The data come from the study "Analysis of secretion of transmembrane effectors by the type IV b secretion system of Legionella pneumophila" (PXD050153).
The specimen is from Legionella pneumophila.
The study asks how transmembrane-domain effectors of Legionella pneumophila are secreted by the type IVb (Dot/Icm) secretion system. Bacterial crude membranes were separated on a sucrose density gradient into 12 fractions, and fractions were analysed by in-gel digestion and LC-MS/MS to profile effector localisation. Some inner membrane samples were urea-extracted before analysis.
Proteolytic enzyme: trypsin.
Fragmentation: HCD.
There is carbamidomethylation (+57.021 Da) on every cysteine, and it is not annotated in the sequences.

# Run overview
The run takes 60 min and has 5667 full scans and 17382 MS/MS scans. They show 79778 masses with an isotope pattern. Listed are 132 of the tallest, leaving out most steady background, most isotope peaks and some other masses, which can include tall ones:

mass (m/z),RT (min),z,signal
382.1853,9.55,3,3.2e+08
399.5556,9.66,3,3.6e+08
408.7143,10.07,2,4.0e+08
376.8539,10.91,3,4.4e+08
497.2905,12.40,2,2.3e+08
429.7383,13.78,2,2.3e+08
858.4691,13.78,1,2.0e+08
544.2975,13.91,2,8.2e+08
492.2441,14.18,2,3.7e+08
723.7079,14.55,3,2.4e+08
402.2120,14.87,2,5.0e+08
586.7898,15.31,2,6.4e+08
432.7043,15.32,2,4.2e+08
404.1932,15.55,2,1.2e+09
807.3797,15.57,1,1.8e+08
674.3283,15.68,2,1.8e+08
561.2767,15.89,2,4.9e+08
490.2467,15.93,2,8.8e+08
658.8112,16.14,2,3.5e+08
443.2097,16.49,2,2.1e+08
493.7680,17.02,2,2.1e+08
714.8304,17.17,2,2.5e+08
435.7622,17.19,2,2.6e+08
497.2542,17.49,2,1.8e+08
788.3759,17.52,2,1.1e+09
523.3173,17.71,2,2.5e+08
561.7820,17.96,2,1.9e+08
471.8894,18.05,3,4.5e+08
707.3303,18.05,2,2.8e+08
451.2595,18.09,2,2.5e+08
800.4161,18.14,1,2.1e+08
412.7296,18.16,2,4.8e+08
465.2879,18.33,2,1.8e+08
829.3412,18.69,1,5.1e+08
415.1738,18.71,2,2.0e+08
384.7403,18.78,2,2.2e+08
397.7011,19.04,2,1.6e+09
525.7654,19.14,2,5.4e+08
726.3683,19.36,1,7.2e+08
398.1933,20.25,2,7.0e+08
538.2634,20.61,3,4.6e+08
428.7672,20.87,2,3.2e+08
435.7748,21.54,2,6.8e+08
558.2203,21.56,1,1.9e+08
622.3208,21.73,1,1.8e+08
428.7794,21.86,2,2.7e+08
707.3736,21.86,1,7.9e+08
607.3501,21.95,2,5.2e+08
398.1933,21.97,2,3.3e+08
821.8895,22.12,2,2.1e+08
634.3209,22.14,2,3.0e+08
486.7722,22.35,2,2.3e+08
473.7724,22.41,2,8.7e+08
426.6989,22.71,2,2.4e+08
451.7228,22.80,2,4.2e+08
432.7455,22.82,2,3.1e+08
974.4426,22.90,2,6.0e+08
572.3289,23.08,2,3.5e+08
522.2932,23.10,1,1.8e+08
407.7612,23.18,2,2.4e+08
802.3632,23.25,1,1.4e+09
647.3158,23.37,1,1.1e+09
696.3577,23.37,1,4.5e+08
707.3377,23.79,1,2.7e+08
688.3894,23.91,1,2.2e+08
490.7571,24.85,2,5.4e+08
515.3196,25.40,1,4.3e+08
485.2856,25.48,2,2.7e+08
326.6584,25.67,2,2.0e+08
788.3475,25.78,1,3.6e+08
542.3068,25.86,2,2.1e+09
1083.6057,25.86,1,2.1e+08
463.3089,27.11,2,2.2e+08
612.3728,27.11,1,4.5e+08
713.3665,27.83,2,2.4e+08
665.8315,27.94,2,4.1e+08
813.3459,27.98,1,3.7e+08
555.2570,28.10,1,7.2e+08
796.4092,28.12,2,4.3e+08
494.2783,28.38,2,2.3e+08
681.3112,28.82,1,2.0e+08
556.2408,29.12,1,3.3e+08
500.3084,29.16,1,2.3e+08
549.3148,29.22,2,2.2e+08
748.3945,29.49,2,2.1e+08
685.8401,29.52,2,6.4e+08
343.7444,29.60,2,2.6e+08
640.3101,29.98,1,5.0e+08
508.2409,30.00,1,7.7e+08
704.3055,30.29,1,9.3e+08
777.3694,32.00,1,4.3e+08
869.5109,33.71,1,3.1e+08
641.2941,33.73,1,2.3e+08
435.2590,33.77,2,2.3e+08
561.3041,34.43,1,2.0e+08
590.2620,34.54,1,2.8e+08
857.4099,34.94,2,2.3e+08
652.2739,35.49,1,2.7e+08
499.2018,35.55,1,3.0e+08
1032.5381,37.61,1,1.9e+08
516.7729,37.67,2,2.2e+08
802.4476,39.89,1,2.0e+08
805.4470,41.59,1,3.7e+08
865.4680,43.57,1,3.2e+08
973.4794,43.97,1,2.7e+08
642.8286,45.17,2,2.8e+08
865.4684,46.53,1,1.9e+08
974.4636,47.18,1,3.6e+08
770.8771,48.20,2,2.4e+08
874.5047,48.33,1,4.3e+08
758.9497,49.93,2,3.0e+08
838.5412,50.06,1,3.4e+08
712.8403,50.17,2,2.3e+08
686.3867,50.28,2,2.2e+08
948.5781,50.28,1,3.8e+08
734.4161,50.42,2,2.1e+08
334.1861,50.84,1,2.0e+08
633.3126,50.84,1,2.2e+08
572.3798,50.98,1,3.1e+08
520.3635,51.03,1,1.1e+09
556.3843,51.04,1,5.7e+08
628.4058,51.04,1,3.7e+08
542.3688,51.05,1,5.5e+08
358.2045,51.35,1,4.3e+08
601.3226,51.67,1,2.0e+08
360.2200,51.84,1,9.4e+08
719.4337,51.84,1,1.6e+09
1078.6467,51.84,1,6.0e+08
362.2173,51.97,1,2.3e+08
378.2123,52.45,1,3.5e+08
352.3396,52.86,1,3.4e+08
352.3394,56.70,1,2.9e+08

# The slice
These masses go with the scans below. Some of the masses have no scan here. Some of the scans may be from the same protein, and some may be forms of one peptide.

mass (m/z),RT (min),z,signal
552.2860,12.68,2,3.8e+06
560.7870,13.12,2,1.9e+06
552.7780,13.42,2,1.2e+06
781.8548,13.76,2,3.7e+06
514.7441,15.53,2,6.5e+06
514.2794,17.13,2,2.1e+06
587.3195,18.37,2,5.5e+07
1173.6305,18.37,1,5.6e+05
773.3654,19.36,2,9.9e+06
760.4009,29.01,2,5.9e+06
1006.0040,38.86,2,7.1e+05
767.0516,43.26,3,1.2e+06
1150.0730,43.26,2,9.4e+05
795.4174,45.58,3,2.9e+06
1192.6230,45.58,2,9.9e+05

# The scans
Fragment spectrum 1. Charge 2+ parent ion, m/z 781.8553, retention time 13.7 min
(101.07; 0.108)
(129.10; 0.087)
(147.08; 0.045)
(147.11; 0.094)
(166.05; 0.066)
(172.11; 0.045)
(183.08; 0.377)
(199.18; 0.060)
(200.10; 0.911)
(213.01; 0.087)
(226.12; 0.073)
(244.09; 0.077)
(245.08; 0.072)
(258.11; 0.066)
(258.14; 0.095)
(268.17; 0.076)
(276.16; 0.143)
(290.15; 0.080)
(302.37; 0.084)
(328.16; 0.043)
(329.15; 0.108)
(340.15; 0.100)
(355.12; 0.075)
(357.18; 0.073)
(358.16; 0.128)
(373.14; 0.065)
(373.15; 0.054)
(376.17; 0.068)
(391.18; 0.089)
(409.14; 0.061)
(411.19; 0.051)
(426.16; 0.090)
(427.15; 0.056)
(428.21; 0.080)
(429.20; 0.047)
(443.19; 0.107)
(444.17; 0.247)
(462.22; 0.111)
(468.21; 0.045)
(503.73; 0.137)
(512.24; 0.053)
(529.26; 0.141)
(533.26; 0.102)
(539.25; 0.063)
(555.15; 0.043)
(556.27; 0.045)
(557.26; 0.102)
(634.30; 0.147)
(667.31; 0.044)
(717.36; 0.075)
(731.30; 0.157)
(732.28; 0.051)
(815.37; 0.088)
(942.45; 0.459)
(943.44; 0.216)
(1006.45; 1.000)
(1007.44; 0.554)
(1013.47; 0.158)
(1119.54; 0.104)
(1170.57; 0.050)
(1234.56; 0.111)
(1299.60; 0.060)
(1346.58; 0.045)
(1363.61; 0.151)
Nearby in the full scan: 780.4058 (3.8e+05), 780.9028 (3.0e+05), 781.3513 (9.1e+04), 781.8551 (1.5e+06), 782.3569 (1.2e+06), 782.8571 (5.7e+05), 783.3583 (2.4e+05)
Explained peaks: 101.07 = Imm-Q; 129.10 = y1-H2O+; 147.11 = y1+; 172.11 = a2+; 183.08 = b2-NH3+; 200.10 = b2+; 226.12 = PQ internal; 245.08 = Q[Deamidated]D internal; 258.11 = QQ[Deamidated] internal; 258.14 = y2-H2O+; 276.16 = y2+; 329.15 = b3+; 358.16 = Q[Deamidated]DL internal; 373.14 = QQ[Deamidated]D internal; 373.15 = PQM[Oxidation] internal; 391.18 = y3+; 426.16 = b4-H2O+; 427.15 = b4-NH3+; 444.17 = b4+; 462.22 = y4+; 503.73 = y9++; 529.26 = a5+; 533.26 = y5+; 539.25 = b5-H2O+; 557.26 = b5+; 634.30 = y6+; 942.45 = y9-CH4SO+; 1006.45 = y9+; 1119.54 = y10+; 1170.57 = y11-CH4SO+; 1234.56 = y11+; 1299.60 = y12-CH4SO+; 1346.58 = y12-NH3+; 1363.61 = y12+
Best candidate: AQQ[Deamidated]DLPQM[Oxidation]TAADEK, very high
Source protein: Periplasmic chaperone PpiD (JBJ86_07665, A0AAN5PJ34)

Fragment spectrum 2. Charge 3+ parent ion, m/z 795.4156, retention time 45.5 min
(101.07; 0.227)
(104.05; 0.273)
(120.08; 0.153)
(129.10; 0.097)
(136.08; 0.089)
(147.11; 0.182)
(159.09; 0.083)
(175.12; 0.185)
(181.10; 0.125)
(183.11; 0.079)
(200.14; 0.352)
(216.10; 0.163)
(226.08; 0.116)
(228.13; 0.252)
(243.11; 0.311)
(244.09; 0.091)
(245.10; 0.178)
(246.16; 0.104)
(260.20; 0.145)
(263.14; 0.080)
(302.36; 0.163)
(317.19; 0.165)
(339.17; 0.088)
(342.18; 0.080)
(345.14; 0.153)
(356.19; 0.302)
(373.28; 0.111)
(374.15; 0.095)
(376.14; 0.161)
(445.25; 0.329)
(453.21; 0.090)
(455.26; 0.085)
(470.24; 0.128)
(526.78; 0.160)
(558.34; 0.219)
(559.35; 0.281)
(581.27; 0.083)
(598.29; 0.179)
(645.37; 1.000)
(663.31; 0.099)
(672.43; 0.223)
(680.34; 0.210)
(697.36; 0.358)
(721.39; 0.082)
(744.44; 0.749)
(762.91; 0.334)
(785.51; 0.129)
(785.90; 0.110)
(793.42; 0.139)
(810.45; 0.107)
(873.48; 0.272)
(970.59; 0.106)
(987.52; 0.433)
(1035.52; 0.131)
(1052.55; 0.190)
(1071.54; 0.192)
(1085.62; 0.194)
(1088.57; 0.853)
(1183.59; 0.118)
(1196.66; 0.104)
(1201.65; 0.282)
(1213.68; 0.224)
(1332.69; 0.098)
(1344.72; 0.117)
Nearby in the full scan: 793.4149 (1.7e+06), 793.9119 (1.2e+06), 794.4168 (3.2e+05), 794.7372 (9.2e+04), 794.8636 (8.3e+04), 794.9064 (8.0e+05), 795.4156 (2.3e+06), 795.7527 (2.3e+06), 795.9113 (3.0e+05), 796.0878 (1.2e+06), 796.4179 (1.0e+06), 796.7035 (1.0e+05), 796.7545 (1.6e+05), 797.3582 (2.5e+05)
Explained peaks: 101.07 = Imm-Q; 104.05 = Imm-M; 175.12 = y1+; 200.14 = a2+; 216.10 = TN internal; 226.08 = NE-H2O internal; 228.13 = b2+; 243.11 = QN internal; 244.09 = NE internal; 246.16 = y2+; 317.19 = y3+; 339.17 = b3-NH3+; 342.18 = NQV internal; 345.14 = TNE internal; 356.19 = b3+; 374.15 = NQM internal; 445.25 = y4+; 453.21 = b4-NH3+; 455.26 = NQVL internal; 470.24 = b4+; 558.34 = y5+; 581.27 = b5-NH3+; 598.29 = b5+; 645.37 = y6+; 680.34 = b6-NH3+; 697.36 = b6+; 744.44 = y7+; 793.42 = b7-NH3+; 810.45 = b7+; 873.48 = y8+; 987.52 = y9+; 1035.52 = b9-NH3+; 1052.55 = b9+; 1071.54 = y10-NH3+; 1088.57 = y10+; 1183.59 = b10+; 1201.65 = y11+; 1332.69 = y12+
Best candidate: NLQNQVLNQMITNEVSIQAAR, very high
Source protein: Periplasmic chaperone PpiD (JBJ86_07665, A0AAN5PJ34)

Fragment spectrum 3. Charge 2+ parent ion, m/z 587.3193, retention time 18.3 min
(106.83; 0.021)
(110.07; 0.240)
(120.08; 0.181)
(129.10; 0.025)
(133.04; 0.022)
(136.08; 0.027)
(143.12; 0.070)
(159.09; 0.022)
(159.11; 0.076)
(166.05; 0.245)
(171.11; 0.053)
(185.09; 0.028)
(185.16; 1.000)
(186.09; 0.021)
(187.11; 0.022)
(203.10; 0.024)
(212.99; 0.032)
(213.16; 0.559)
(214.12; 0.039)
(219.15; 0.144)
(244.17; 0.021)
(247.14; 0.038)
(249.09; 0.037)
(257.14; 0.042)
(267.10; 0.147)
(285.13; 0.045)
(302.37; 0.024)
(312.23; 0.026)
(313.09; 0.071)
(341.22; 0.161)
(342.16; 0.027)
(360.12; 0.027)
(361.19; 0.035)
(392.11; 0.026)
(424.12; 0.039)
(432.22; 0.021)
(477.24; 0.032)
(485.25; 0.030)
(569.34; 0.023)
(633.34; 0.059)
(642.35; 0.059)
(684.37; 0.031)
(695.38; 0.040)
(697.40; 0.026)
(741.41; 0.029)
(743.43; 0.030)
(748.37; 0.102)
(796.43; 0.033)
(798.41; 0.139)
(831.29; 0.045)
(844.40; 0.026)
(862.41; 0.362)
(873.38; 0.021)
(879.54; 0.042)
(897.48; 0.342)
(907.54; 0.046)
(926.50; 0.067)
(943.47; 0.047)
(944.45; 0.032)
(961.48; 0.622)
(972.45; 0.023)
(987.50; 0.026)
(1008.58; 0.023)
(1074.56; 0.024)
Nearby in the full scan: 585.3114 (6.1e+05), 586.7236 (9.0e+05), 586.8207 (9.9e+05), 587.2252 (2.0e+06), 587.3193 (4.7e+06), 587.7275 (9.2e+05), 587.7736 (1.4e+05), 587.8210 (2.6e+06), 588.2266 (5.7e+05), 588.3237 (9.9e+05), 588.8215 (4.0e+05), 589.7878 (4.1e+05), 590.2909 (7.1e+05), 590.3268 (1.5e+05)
Explained peaks: 166.05 = y1+; 185.16 = a2+; 203.10 = y2-CH4SO+; 213.16 = b2+; 214.12 = VN internal; 249.09 = y2-H2O+; 267.10 = y2+; 312.23 = b3+; 477.24 = y4+; 485.25 = VNDR internal; 569.34 = y5-CH4SO+; 633.34 = y5+; 684.37 = y6-CH4SO+; 697.40 = b6+; 748.37 = y6+; 798.41 = y7-CH4SO+; 844.40 = y7-H2O+; 862.41 = y7+; 879.54 = a8+; 897.48 = y8-CH4SO+; 907.54 = b8+; 943.47 = y8-H2O+; 944.45 = y8-NH3+; 961.48 = y8+; 1008.58 = b9+; 1074.56 = y9+
Best candidate: VIVNDRPITM[Oxidation], very high
Source protein: Periplasmic chaperone PpiD (JBJ86_07665, A0AAN5PJ34)

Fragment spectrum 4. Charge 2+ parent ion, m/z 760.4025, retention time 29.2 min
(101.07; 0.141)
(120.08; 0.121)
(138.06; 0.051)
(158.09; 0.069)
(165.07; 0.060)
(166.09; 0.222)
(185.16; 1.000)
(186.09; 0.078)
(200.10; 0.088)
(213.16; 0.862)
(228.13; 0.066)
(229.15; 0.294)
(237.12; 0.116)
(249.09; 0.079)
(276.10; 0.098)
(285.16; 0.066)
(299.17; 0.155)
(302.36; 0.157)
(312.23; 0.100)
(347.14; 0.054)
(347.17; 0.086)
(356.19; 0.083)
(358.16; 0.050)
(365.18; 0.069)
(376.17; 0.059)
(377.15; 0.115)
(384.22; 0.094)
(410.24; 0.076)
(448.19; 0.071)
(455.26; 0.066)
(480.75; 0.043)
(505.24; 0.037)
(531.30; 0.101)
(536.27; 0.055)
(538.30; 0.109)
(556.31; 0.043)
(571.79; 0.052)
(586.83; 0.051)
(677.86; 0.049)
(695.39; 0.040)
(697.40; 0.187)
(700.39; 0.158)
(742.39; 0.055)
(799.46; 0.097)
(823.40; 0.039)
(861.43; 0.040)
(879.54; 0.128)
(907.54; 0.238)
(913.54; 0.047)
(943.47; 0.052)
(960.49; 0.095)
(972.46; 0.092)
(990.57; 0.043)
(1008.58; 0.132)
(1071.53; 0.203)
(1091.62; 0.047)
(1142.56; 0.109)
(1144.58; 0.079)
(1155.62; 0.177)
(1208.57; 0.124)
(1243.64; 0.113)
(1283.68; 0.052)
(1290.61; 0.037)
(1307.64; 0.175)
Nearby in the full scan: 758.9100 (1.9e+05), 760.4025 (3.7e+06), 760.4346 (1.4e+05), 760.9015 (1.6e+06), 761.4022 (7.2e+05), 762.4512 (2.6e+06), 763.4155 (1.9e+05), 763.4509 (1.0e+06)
Against scan 3, this peptide measures about 346.17 Da heavier. Recurring here: that scan's b2+, b3+, b6+, b8+ and b9+. Shifted by that mass: that scan's y4+ to 823.40 (y7+ here), y7+ to 1208.57 (y10+ here), y8+ to 1307.64 (y11+ here).
Explained peaks: 101.07 = Imm-Q; 120.08 = Imm-F; 166.09 = y1+; 185.16 = a2+; 200.10 = QA internal; 213.16 = b2+; 237.12 = y2+; 249.09 = TM[Oxidation] internal; 276.10 = M[Oxidation]Q internal; 312.23 = b3+; 347.14 = M[Oxidation]QA internal; 347.17 = y3-H2O+; 365.18 = y3+; 377.15 = TM[Oxidation]Q internal; 448.19 = TM[Oxidation]QA internal; 677.86 = b12++; 697.40 = b6+; 823.40 = y7+; 879.54 = a8+; 907.54 = b8+; 990.57 = b9-H2O+; 1008.58 = b9+; 1091.62 = b10-CH4SO+; 1144.58 = y10-CH4SO+; 1155.62 = b10+; 1208.57 = y10+; 1243.64 = y11-CH4SO+; 1283.68 = b11+; 1290.61 = y11-NH3+; 1307.64 = y11+
Best candidate: VIVNDRPITM[Oxidation]QAF, very high
Source protein: Periplasmic chaperone PpiD (JBJ86_07665, A0AAN5PJ34)

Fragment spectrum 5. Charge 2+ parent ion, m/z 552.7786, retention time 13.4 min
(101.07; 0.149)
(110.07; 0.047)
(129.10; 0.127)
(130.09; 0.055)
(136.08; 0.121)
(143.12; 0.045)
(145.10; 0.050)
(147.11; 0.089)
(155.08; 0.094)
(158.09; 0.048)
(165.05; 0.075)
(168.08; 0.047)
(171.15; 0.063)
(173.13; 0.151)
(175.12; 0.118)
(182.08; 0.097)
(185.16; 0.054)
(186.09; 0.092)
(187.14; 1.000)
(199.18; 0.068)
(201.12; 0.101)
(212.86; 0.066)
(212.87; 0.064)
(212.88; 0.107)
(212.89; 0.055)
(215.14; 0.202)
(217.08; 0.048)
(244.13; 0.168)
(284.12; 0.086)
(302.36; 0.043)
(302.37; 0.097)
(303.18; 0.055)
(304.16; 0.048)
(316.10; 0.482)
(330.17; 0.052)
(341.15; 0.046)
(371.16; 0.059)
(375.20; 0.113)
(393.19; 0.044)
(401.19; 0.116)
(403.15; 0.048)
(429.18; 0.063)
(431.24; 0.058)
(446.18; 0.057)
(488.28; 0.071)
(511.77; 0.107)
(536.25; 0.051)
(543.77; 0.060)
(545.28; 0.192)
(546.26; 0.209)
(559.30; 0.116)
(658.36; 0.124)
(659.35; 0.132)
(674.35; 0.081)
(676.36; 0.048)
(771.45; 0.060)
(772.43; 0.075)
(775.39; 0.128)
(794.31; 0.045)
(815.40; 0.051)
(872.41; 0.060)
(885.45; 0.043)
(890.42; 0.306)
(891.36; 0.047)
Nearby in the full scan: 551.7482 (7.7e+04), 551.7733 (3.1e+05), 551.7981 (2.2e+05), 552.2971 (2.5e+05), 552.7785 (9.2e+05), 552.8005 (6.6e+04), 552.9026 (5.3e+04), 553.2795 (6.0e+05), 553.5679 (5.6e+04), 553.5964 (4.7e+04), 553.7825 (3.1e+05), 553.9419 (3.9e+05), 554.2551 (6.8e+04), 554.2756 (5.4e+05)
Explained peaks: 101.07 = a1+; 158.09 = a2+; 168.08 = b2-H2O+; 175.12 = y1+; 186.09 = b2+; 303.18 = y2+; 316.10 = b3-NH3+; 429.18 = b4-NH3+; 431.24 = y3+; 543.77 = prec-H2O++; 546.26 = y4+; 559.30 = b5+; 659.35 = y5+; 772.43 = y6+
Best candidate: QGM[Oxidation]LLN[Deamidated]QQR, moderate; alternatively QGM[Oxidation]LLNQ[Deamidated]QR, very low; alternatively QGM[Oxidation]LLNQQ[Deamidated]R, very low; alternatively Q[Deamidated]GM[Oxidation]LLNQQR, very low
The fragments leave the site open.
Source protein: Periplasmic chaperone PpiD (JBJ86_07665, A0AAN5PJ34)

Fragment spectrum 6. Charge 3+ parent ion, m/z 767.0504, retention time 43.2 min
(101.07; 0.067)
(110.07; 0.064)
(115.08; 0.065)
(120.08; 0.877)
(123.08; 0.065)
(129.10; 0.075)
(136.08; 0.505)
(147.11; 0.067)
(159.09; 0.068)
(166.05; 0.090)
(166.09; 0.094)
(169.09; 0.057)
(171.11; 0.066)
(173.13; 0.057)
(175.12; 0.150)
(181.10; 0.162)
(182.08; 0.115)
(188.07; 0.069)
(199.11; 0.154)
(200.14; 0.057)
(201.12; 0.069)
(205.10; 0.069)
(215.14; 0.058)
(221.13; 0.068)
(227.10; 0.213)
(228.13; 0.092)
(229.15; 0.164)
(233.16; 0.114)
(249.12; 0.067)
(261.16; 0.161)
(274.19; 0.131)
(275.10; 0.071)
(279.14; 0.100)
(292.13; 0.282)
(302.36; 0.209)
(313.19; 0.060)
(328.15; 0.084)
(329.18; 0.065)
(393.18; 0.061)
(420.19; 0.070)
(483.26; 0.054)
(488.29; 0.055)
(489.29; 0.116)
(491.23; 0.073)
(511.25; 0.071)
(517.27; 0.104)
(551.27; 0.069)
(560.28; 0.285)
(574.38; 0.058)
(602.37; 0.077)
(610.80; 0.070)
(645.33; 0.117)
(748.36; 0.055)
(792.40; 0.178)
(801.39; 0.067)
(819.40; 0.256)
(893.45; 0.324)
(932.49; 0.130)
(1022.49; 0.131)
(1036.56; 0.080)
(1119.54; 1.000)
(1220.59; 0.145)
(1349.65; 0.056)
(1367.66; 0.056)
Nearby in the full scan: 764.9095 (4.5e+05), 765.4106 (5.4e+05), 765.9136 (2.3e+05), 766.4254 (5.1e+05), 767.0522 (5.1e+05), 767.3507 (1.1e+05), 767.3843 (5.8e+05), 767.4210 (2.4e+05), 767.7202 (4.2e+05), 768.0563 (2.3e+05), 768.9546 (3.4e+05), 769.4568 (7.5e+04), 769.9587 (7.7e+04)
Explained peaks: 101.07 = Imm-Q; 120.08 = Imm-F; 136.08 = Imm-Y; 171.11 = TP-CO internal; 173.13 = LS-CO internal; 175.12 = y1+; 181.10 = TP-H2O internal; 199.11 = TP internal; 201.12 = LS internal; 221.13 = FT-CO internal; 227.10 = PE internal; 233.16 = LF-CO internal; 249.12 = FT internal; 261.16 = LF internal; 274.19 = y2+; 275.10 = b2-NH3+; 292.13 = b2+; 313.19 = QAL internal; 328.15 = TPE internal; 329.18 = ALSG internal; 420.19 = b3+; 491.23 = b4+; 517.27 = y4+; 551.27 = y9-H2O++; 560.28 = y9++; 610.80 = y10++; 645.33 = y5+; 748.36 = b7+; 792.40 = y6+; 801.39 = b8-H2O+; 819.40 = b8+; 893.45 = y7+; 932.49 = b9+; 1022.49 = y8+; 1119.54 = y9+; 1220.59 = y10+; 1349.65 = y11-H2O+; 1367.66 = y11+
Best candidate: YQQALSGALFTPETFQNEVR, very high
Source protein: Periplasmic chaperone PpiD (JBJ86_07665, A0AAN5PJ34)

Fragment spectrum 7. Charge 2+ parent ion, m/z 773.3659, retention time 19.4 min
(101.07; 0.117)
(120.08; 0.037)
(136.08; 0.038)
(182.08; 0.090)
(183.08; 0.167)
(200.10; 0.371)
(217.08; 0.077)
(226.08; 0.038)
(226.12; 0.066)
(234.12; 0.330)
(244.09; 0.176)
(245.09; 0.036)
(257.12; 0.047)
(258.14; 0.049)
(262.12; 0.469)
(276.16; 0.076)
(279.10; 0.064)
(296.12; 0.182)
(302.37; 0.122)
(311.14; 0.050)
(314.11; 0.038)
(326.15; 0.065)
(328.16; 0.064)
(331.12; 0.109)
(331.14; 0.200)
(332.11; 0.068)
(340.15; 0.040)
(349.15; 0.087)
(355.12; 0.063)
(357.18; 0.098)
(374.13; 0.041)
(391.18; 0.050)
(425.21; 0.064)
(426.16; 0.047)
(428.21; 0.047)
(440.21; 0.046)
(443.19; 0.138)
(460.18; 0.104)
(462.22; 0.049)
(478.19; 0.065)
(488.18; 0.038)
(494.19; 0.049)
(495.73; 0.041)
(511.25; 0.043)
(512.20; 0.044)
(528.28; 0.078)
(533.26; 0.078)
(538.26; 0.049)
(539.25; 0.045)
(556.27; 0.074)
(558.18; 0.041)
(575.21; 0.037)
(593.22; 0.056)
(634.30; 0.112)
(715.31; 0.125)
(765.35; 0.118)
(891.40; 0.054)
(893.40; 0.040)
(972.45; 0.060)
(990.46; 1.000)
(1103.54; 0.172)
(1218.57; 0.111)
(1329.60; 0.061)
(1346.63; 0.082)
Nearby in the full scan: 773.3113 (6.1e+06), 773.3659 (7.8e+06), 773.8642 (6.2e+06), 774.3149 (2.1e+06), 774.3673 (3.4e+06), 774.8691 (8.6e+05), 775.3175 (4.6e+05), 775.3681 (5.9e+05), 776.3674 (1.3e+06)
Compared with scan 1, the neutral mass is about 16.98 Da lighter. Recurring here: scan 1's b2+, y2+, y3+, y4+, y5+ and y6+. Shifted by that mass: scan 1's y12+ to 1346.63.
Explained peaks: 101.07 = Imm-Q; 183.08 = b2-NH3+; 200.10 = b2+; 226.12 = PQ internal; 244.09 = QD internal; 257.12 = QQ internal; 258.14 = y2-H2O+; 276.16 = y2+; 311.14 = b3-NH3+; 328.16 = b3+; 357.18 = QDL internal; 391.18 = y3+; 426.16 = b4-NH3+; 443.19 = b4+; 462.22 = y4+; 495.73 = y9++; 528.28 = a5+; 533.26 = y5+; 538.26 = b5-H2O+; 539.25 = b5-NH3+; 556.27 = b5+; 634.30 = y6+; 765.35 = y7+; 893.40 = y8+; 972.45 = y9-H2O+; 990.46 = y9+; 1103.54 = y10+; 1218.57 = y11+; 1329.60 = y12-NH3+; 1346.63 = y12+
Best candidate: AQQDLPQMTAADEK, very high
Source protein: Periplasmic chaperone PpiD (JBJ86_07665, A0AAN5PJ34)

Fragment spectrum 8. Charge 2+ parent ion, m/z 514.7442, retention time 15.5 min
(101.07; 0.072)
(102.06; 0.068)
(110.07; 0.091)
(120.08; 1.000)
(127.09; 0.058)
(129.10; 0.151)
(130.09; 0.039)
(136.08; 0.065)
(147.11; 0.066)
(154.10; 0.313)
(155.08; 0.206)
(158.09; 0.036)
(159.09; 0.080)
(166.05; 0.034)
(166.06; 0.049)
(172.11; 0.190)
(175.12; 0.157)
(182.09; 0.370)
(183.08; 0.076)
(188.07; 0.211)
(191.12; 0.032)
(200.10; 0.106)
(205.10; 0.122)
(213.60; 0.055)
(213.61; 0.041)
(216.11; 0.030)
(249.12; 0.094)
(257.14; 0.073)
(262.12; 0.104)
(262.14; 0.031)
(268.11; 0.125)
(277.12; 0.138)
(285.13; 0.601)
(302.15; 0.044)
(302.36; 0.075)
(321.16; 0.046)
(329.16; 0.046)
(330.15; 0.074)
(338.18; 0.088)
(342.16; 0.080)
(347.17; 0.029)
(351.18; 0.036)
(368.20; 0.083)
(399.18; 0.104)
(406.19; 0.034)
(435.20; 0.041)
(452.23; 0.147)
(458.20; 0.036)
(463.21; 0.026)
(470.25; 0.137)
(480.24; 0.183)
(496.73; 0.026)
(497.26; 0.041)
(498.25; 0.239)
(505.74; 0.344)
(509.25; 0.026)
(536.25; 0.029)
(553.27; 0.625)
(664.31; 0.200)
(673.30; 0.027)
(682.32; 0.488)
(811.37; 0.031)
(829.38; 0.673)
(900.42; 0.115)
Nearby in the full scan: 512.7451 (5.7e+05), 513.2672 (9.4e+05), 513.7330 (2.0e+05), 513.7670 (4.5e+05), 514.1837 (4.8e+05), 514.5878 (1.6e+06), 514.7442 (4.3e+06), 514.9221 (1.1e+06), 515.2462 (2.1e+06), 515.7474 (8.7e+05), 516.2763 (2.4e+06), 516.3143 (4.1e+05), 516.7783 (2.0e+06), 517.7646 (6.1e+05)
Explained peaks: 101.07 = a1+; 102.06 = Imm-E; 120.08 = Imm-F; 136.08 = Imm-Y; 158.09 = y1-NH3+; 172.11 = a2+; 175.12 = y1+; 182.09 = b2-H2O+; 183.08 = b2-NH3+; 200.10 = b2+; 249.12 = FE-CO internal; 277.12 = FE internal; 321.16 = y2-NH3+; 329.16 = b3-H2O+; 330.15 = b3-NH3+; 338.18 = y2+; 347.17 = b3+; 406.19 = y6-H2O++; 435.20 = y3-NH3+; 452.23 = y3+; 458.20 = b4-H2O+; 505.74 = prec-H2O++; 536.25 = y4-NH3+; 553.27 = y4+; 664.31 = y5-H2O+; 673.30 = b6-H2O+; 682.32 = y5+; 811.37 = y6-H2O+; 829.38 = y6+; 900.42 = y7+
Best candidate: QAFETNYR, very high
Source protein: Periplasmic chaperone PpiD (JBJ86_07665, A0AAN5PJ34)

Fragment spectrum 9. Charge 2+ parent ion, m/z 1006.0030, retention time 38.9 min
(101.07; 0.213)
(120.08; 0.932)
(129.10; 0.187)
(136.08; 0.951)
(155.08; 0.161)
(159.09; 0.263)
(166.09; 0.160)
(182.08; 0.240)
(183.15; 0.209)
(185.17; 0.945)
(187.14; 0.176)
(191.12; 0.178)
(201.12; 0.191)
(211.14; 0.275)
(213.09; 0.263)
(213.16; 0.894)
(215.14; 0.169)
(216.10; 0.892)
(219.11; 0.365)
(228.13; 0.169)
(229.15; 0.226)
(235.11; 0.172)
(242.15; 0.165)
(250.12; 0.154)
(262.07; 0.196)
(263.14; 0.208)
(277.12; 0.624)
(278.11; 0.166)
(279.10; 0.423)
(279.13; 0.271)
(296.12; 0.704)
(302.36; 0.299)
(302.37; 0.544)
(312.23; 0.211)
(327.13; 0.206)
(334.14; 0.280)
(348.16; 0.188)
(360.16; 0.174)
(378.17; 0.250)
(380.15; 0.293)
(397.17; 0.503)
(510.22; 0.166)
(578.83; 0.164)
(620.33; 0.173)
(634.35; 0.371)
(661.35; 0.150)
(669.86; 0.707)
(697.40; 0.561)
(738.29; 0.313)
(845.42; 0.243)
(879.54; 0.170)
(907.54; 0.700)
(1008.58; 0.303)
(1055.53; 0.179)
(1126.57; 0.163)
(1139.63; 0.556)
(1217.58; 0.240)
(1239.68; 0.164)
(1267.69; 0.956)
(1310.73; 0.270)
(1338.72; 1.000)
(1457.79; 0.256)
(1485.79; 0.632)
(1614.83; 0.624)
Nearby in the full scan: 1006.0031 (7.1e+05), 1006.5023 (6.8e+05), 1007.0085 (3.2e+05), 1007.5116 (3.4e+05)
Against scan 4, the neutral mass is about 491.20 Da heavier. Shared peaks include that scan's b2+, b3+, b6+, b8+ and b9+.
Explained peaks: 101.07 = Imm-Q; 120.08 = Imm-F; 136.08 = Imm-Y; 182.08 = y1+; 183.15 = PI-CO internal; 185.17 = a2+; 187.14 = IT-CO internal; 191.12 = AF-CO internal; 211.14 = PI internal; 213.16 = b2+; 215.14 = IT internal; 216.10 = TN internal; 219.11 = AF internal; 277.12 = FE internal; 278.11 = y2-H2O+; 279.10 = y2-NH3+; 296.12 = y2+; 312.23 = b3+; 348.16 = AFE internal; 360.16 = FET-H2O internal; 378.17 = FET internal; 380.15 = y3-NH3+; 397.17 = y3+; 634.35 = b11++; 661.35 = b12-NH3++; 669.86 = b12++; 697.40 = b6+; 879.54 = a8+; 907.54 = b8+; 1008.58 = b9+; 1139.63 = b10+; 1239.68 = a11+; 1267.69 = b11+; 1310.73 = a12+; 1338.72 = b12+; 1457.79 = a13+; 1485.79 = b13+; 1614.83 = b14+
Best candidate: VIVNDRPITMQAFETNY, very high
Source protein: Periplasmic chaperone PpiD (JBJ86_07665, A0AAN5PJ34)

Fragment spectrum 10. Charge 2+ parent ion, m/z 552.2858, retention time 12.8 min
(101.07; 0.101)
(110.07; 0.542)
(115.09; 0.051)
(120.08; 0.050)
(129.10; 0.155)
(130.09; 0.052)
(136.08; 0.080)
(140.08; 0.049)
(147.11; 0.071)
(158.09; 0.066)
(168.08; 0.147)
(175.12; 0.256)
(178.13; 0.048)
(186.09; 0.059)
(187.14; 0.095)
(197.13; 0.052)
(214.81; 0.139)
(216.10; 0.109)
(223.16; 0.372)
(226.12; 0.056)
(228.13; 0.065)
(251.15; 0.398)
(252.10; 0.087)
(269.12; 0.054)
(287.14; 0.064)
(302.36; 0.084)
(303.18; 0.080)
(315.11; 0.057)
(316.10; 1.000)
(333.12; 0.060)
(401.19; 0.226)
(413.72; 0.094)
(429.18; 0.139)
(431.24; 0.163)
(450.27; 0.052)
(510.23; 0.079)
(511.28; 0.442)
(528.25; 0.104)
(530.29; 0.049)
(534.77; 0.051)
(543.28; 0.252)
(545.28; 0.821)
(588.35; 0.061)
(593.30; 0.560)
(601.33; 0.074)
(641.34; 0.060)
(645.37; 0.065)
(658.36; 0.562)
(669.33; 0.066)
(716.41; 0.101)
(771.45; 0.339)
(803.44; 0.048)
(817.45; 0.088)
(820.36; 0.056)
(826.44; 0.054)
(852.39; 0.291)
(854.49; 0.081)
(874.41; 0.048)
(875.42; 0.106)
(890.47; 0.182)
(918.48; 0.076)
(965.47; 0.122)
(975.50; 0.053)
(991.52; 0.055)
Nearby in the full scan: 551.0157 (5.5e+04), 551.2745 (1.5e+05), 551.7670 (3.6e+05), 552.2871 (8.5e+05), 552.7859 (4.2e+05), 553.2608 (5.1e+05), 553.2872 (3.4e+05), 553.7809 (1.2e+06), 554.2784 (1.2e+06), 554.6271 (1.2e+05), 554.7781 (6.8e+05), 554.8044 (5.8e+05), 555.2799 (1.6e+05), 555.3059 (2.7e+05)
Explained peaks: 101.07 = a1+; 158.09 = a2+; 168.08 = b2-H2O+; 175.12 = y1+; 186.09 = b2+; 228.13 = LN internal; 269.12 = b3-CH4SO+; 303.18 = y2+; 315.11 = b3-H2O+; 316.10 = b3-NH3+; 333.12 = b3+; 429.18 = b4-NH3+; 431.24 = y3+; 528.25 = y4-NH3+; 543.28 = prec-H2O++; 545.28 = y4+; 641.34 = y5-NH3+; 658.36 = y5+; 771.45 = y6+; 854.49 = y7-CH4SO+; 918.48 = y7+; 975.50 = y8+
Best candidate: QGM[Oxidation]LLNQQR, very high
Source protein: Periplasmic chaperone PpiD (JBJ86_07665, A0AAN5PJ34)

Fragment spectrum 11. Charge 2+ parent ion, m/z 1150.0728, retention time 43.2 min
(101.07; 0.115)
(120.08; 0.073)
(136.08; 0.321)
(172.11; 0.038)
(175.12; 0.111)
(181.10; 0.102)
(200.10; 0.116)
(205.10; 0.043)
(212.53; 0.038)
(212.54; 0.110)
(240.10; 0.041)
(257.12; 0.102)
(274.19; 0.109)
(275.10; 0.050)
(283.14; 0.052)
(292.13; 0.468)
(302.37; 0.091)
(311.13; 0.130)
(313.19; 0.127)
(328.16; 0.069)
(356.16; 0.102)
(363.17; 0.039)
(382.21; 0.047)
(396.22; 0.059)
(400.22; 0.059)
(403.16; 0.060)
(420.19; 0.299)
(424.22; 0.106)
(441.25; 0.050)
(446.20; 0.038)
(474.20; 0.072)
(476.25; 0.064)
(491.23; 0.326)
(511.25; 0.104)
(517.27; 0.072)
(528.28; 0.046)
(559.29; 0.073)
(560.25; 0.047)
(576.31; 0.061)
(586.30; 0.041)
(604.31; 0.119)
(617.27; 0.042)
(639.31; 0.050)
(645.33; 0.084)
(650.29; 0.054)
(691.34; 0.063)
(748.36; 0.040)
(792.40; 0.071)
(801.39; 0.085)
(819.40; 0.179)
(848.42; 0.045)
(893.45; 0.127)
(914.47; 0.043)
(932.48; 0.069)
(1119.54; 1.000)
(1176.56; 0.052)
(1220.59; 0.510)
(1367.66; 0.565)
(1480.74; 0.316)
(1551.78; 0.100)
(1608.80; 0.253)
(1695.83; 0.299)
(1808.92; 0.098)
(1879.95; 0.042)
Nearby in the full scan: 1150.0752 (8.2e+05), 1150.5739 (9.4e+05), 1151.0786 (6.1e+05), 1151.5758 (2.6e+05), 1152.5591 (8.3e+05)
Same neutral mass as scan 6, in a different charge state and at about the same time. The peaks in common include scan 6's y2+, y4+, y5+, y6+, y7+, y9+, y10+ and y11+.
Explained peaks: 101.07 = Imm-Q; 120.08 = Imm-F; 136.08 = Imm-Y; 172.11 = QA-CO internal; 175.12 = y1+; 200.10 = QA internal; 257.12 = QQ internal; 274.19 = y2+; 275.10 = b2-NH3+; 292.13 = b2+; 313.19 = QAL internal; 328.16 = QQA internal; 400.22 = QALS internal; 403.16 = b3-NH3+; 420.19 = b3+; 441.25 = QQAL internal; 474.20 = b4-NH3+; 491.23 = b4+; 517.27 = y4+; 576.31 = a5+; 586.30 = b5-H2O+; 604.31 = b5+; 645.33 = y5+; 691.34 = b6+; 748.36 = b7+; 792.40 = y6+; 801.39 = b8-H2O+; 819.40 = b8+; 848.42 = y15++; 893.45 = y7+; 914.47 = b9-H2O+; 932.48 = b9+; 1119.54 = y9+; 1220.59 = y10+; 1367.66 = y11+; 1480.74 = y12+; 1551.78 = y13+; 1608.80 = y14+; 1695.83 = y15+; 1808.92 = y16+; 1879.95 = y17+
Best candidate: YQQALSGALFTPETFQNEVR, very high
Source protein: Periplasmic chaperone PpiD (JBJ86_07665, A0AAN5PJ34)

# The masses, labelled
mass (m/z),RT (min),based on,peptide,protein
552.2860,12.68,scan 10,QGM[Oxidation]LLNQQR,Periplasmic chaperone PpiD (A0AAN5PJ34)
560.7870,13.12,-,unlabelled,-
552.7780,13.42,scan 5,QGM[Oxidation]LLN[Deamidated]QQR (site uncertain),Periplasmic chaperone PpiD (A0AAN5PJ34)
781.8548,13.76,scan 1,AQQ[Deamidated]DLPQM[Oxidation]TAADEK,Periplasmic chaperone PpiD (A0AAN5PJ34)
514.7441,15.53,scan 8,QAFETNYR,Periplasmic chaperone PpiD (A0AAN5PJ34)
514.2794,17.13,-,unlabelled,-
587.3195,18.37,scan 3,VIVNDRPITM[Oxidation],Periplasmic chaperone PpiD (A0AAN5PJ34)
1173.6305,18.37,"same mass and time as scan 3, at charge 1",VIVNDRPITM[Oxidation],Periplasmic chaperone PpiD (A0AAN5PJ34)
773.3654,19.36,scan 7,AQQDLPQMTAADEK,Periplasmic chaperone PpiD (A0AAN5PJ34)
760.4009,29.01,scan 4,VIVNDRPITM[Oxidation]QAF,Periplasmic chaperone PpiD (A0AAN5PJ34)
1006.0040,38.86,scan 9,VIVNDRPITMQAFETNY,Periplasmic chaperone PpiD (A0AAN5PJ34)
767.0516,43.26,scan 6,YQQALSGALFTPETFQNEVR,Periplasmic chaperone PpiD (A0AAN5PJ34)
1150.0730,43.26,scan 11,YQQALSGALFTPETFQNEVR,Periplasmic chaperone PpiD (A0AAN5PJ34)
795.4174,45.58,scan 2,NLQNQVLNQMITNEVSIQAAR,Periplasmic chaperone PpiD (A0AAN5PJ34)
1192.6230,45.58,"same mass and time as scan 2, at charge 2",NLQNQVLNQMITNEVSIQAAR,Periplasmic chaperone PpiD (A0AAN5PJ34)

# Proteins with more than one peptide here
- Scans 1, 2, 3, 4, 5, 6, 7, 8, 9, 10 and 11: 8 peptides of Periplasmic chaperone PpiD (JBJ86_07665, A0AAN5PJ34). These scans cover residues 44-61, 65-99 and 131-159 of its 624 residues.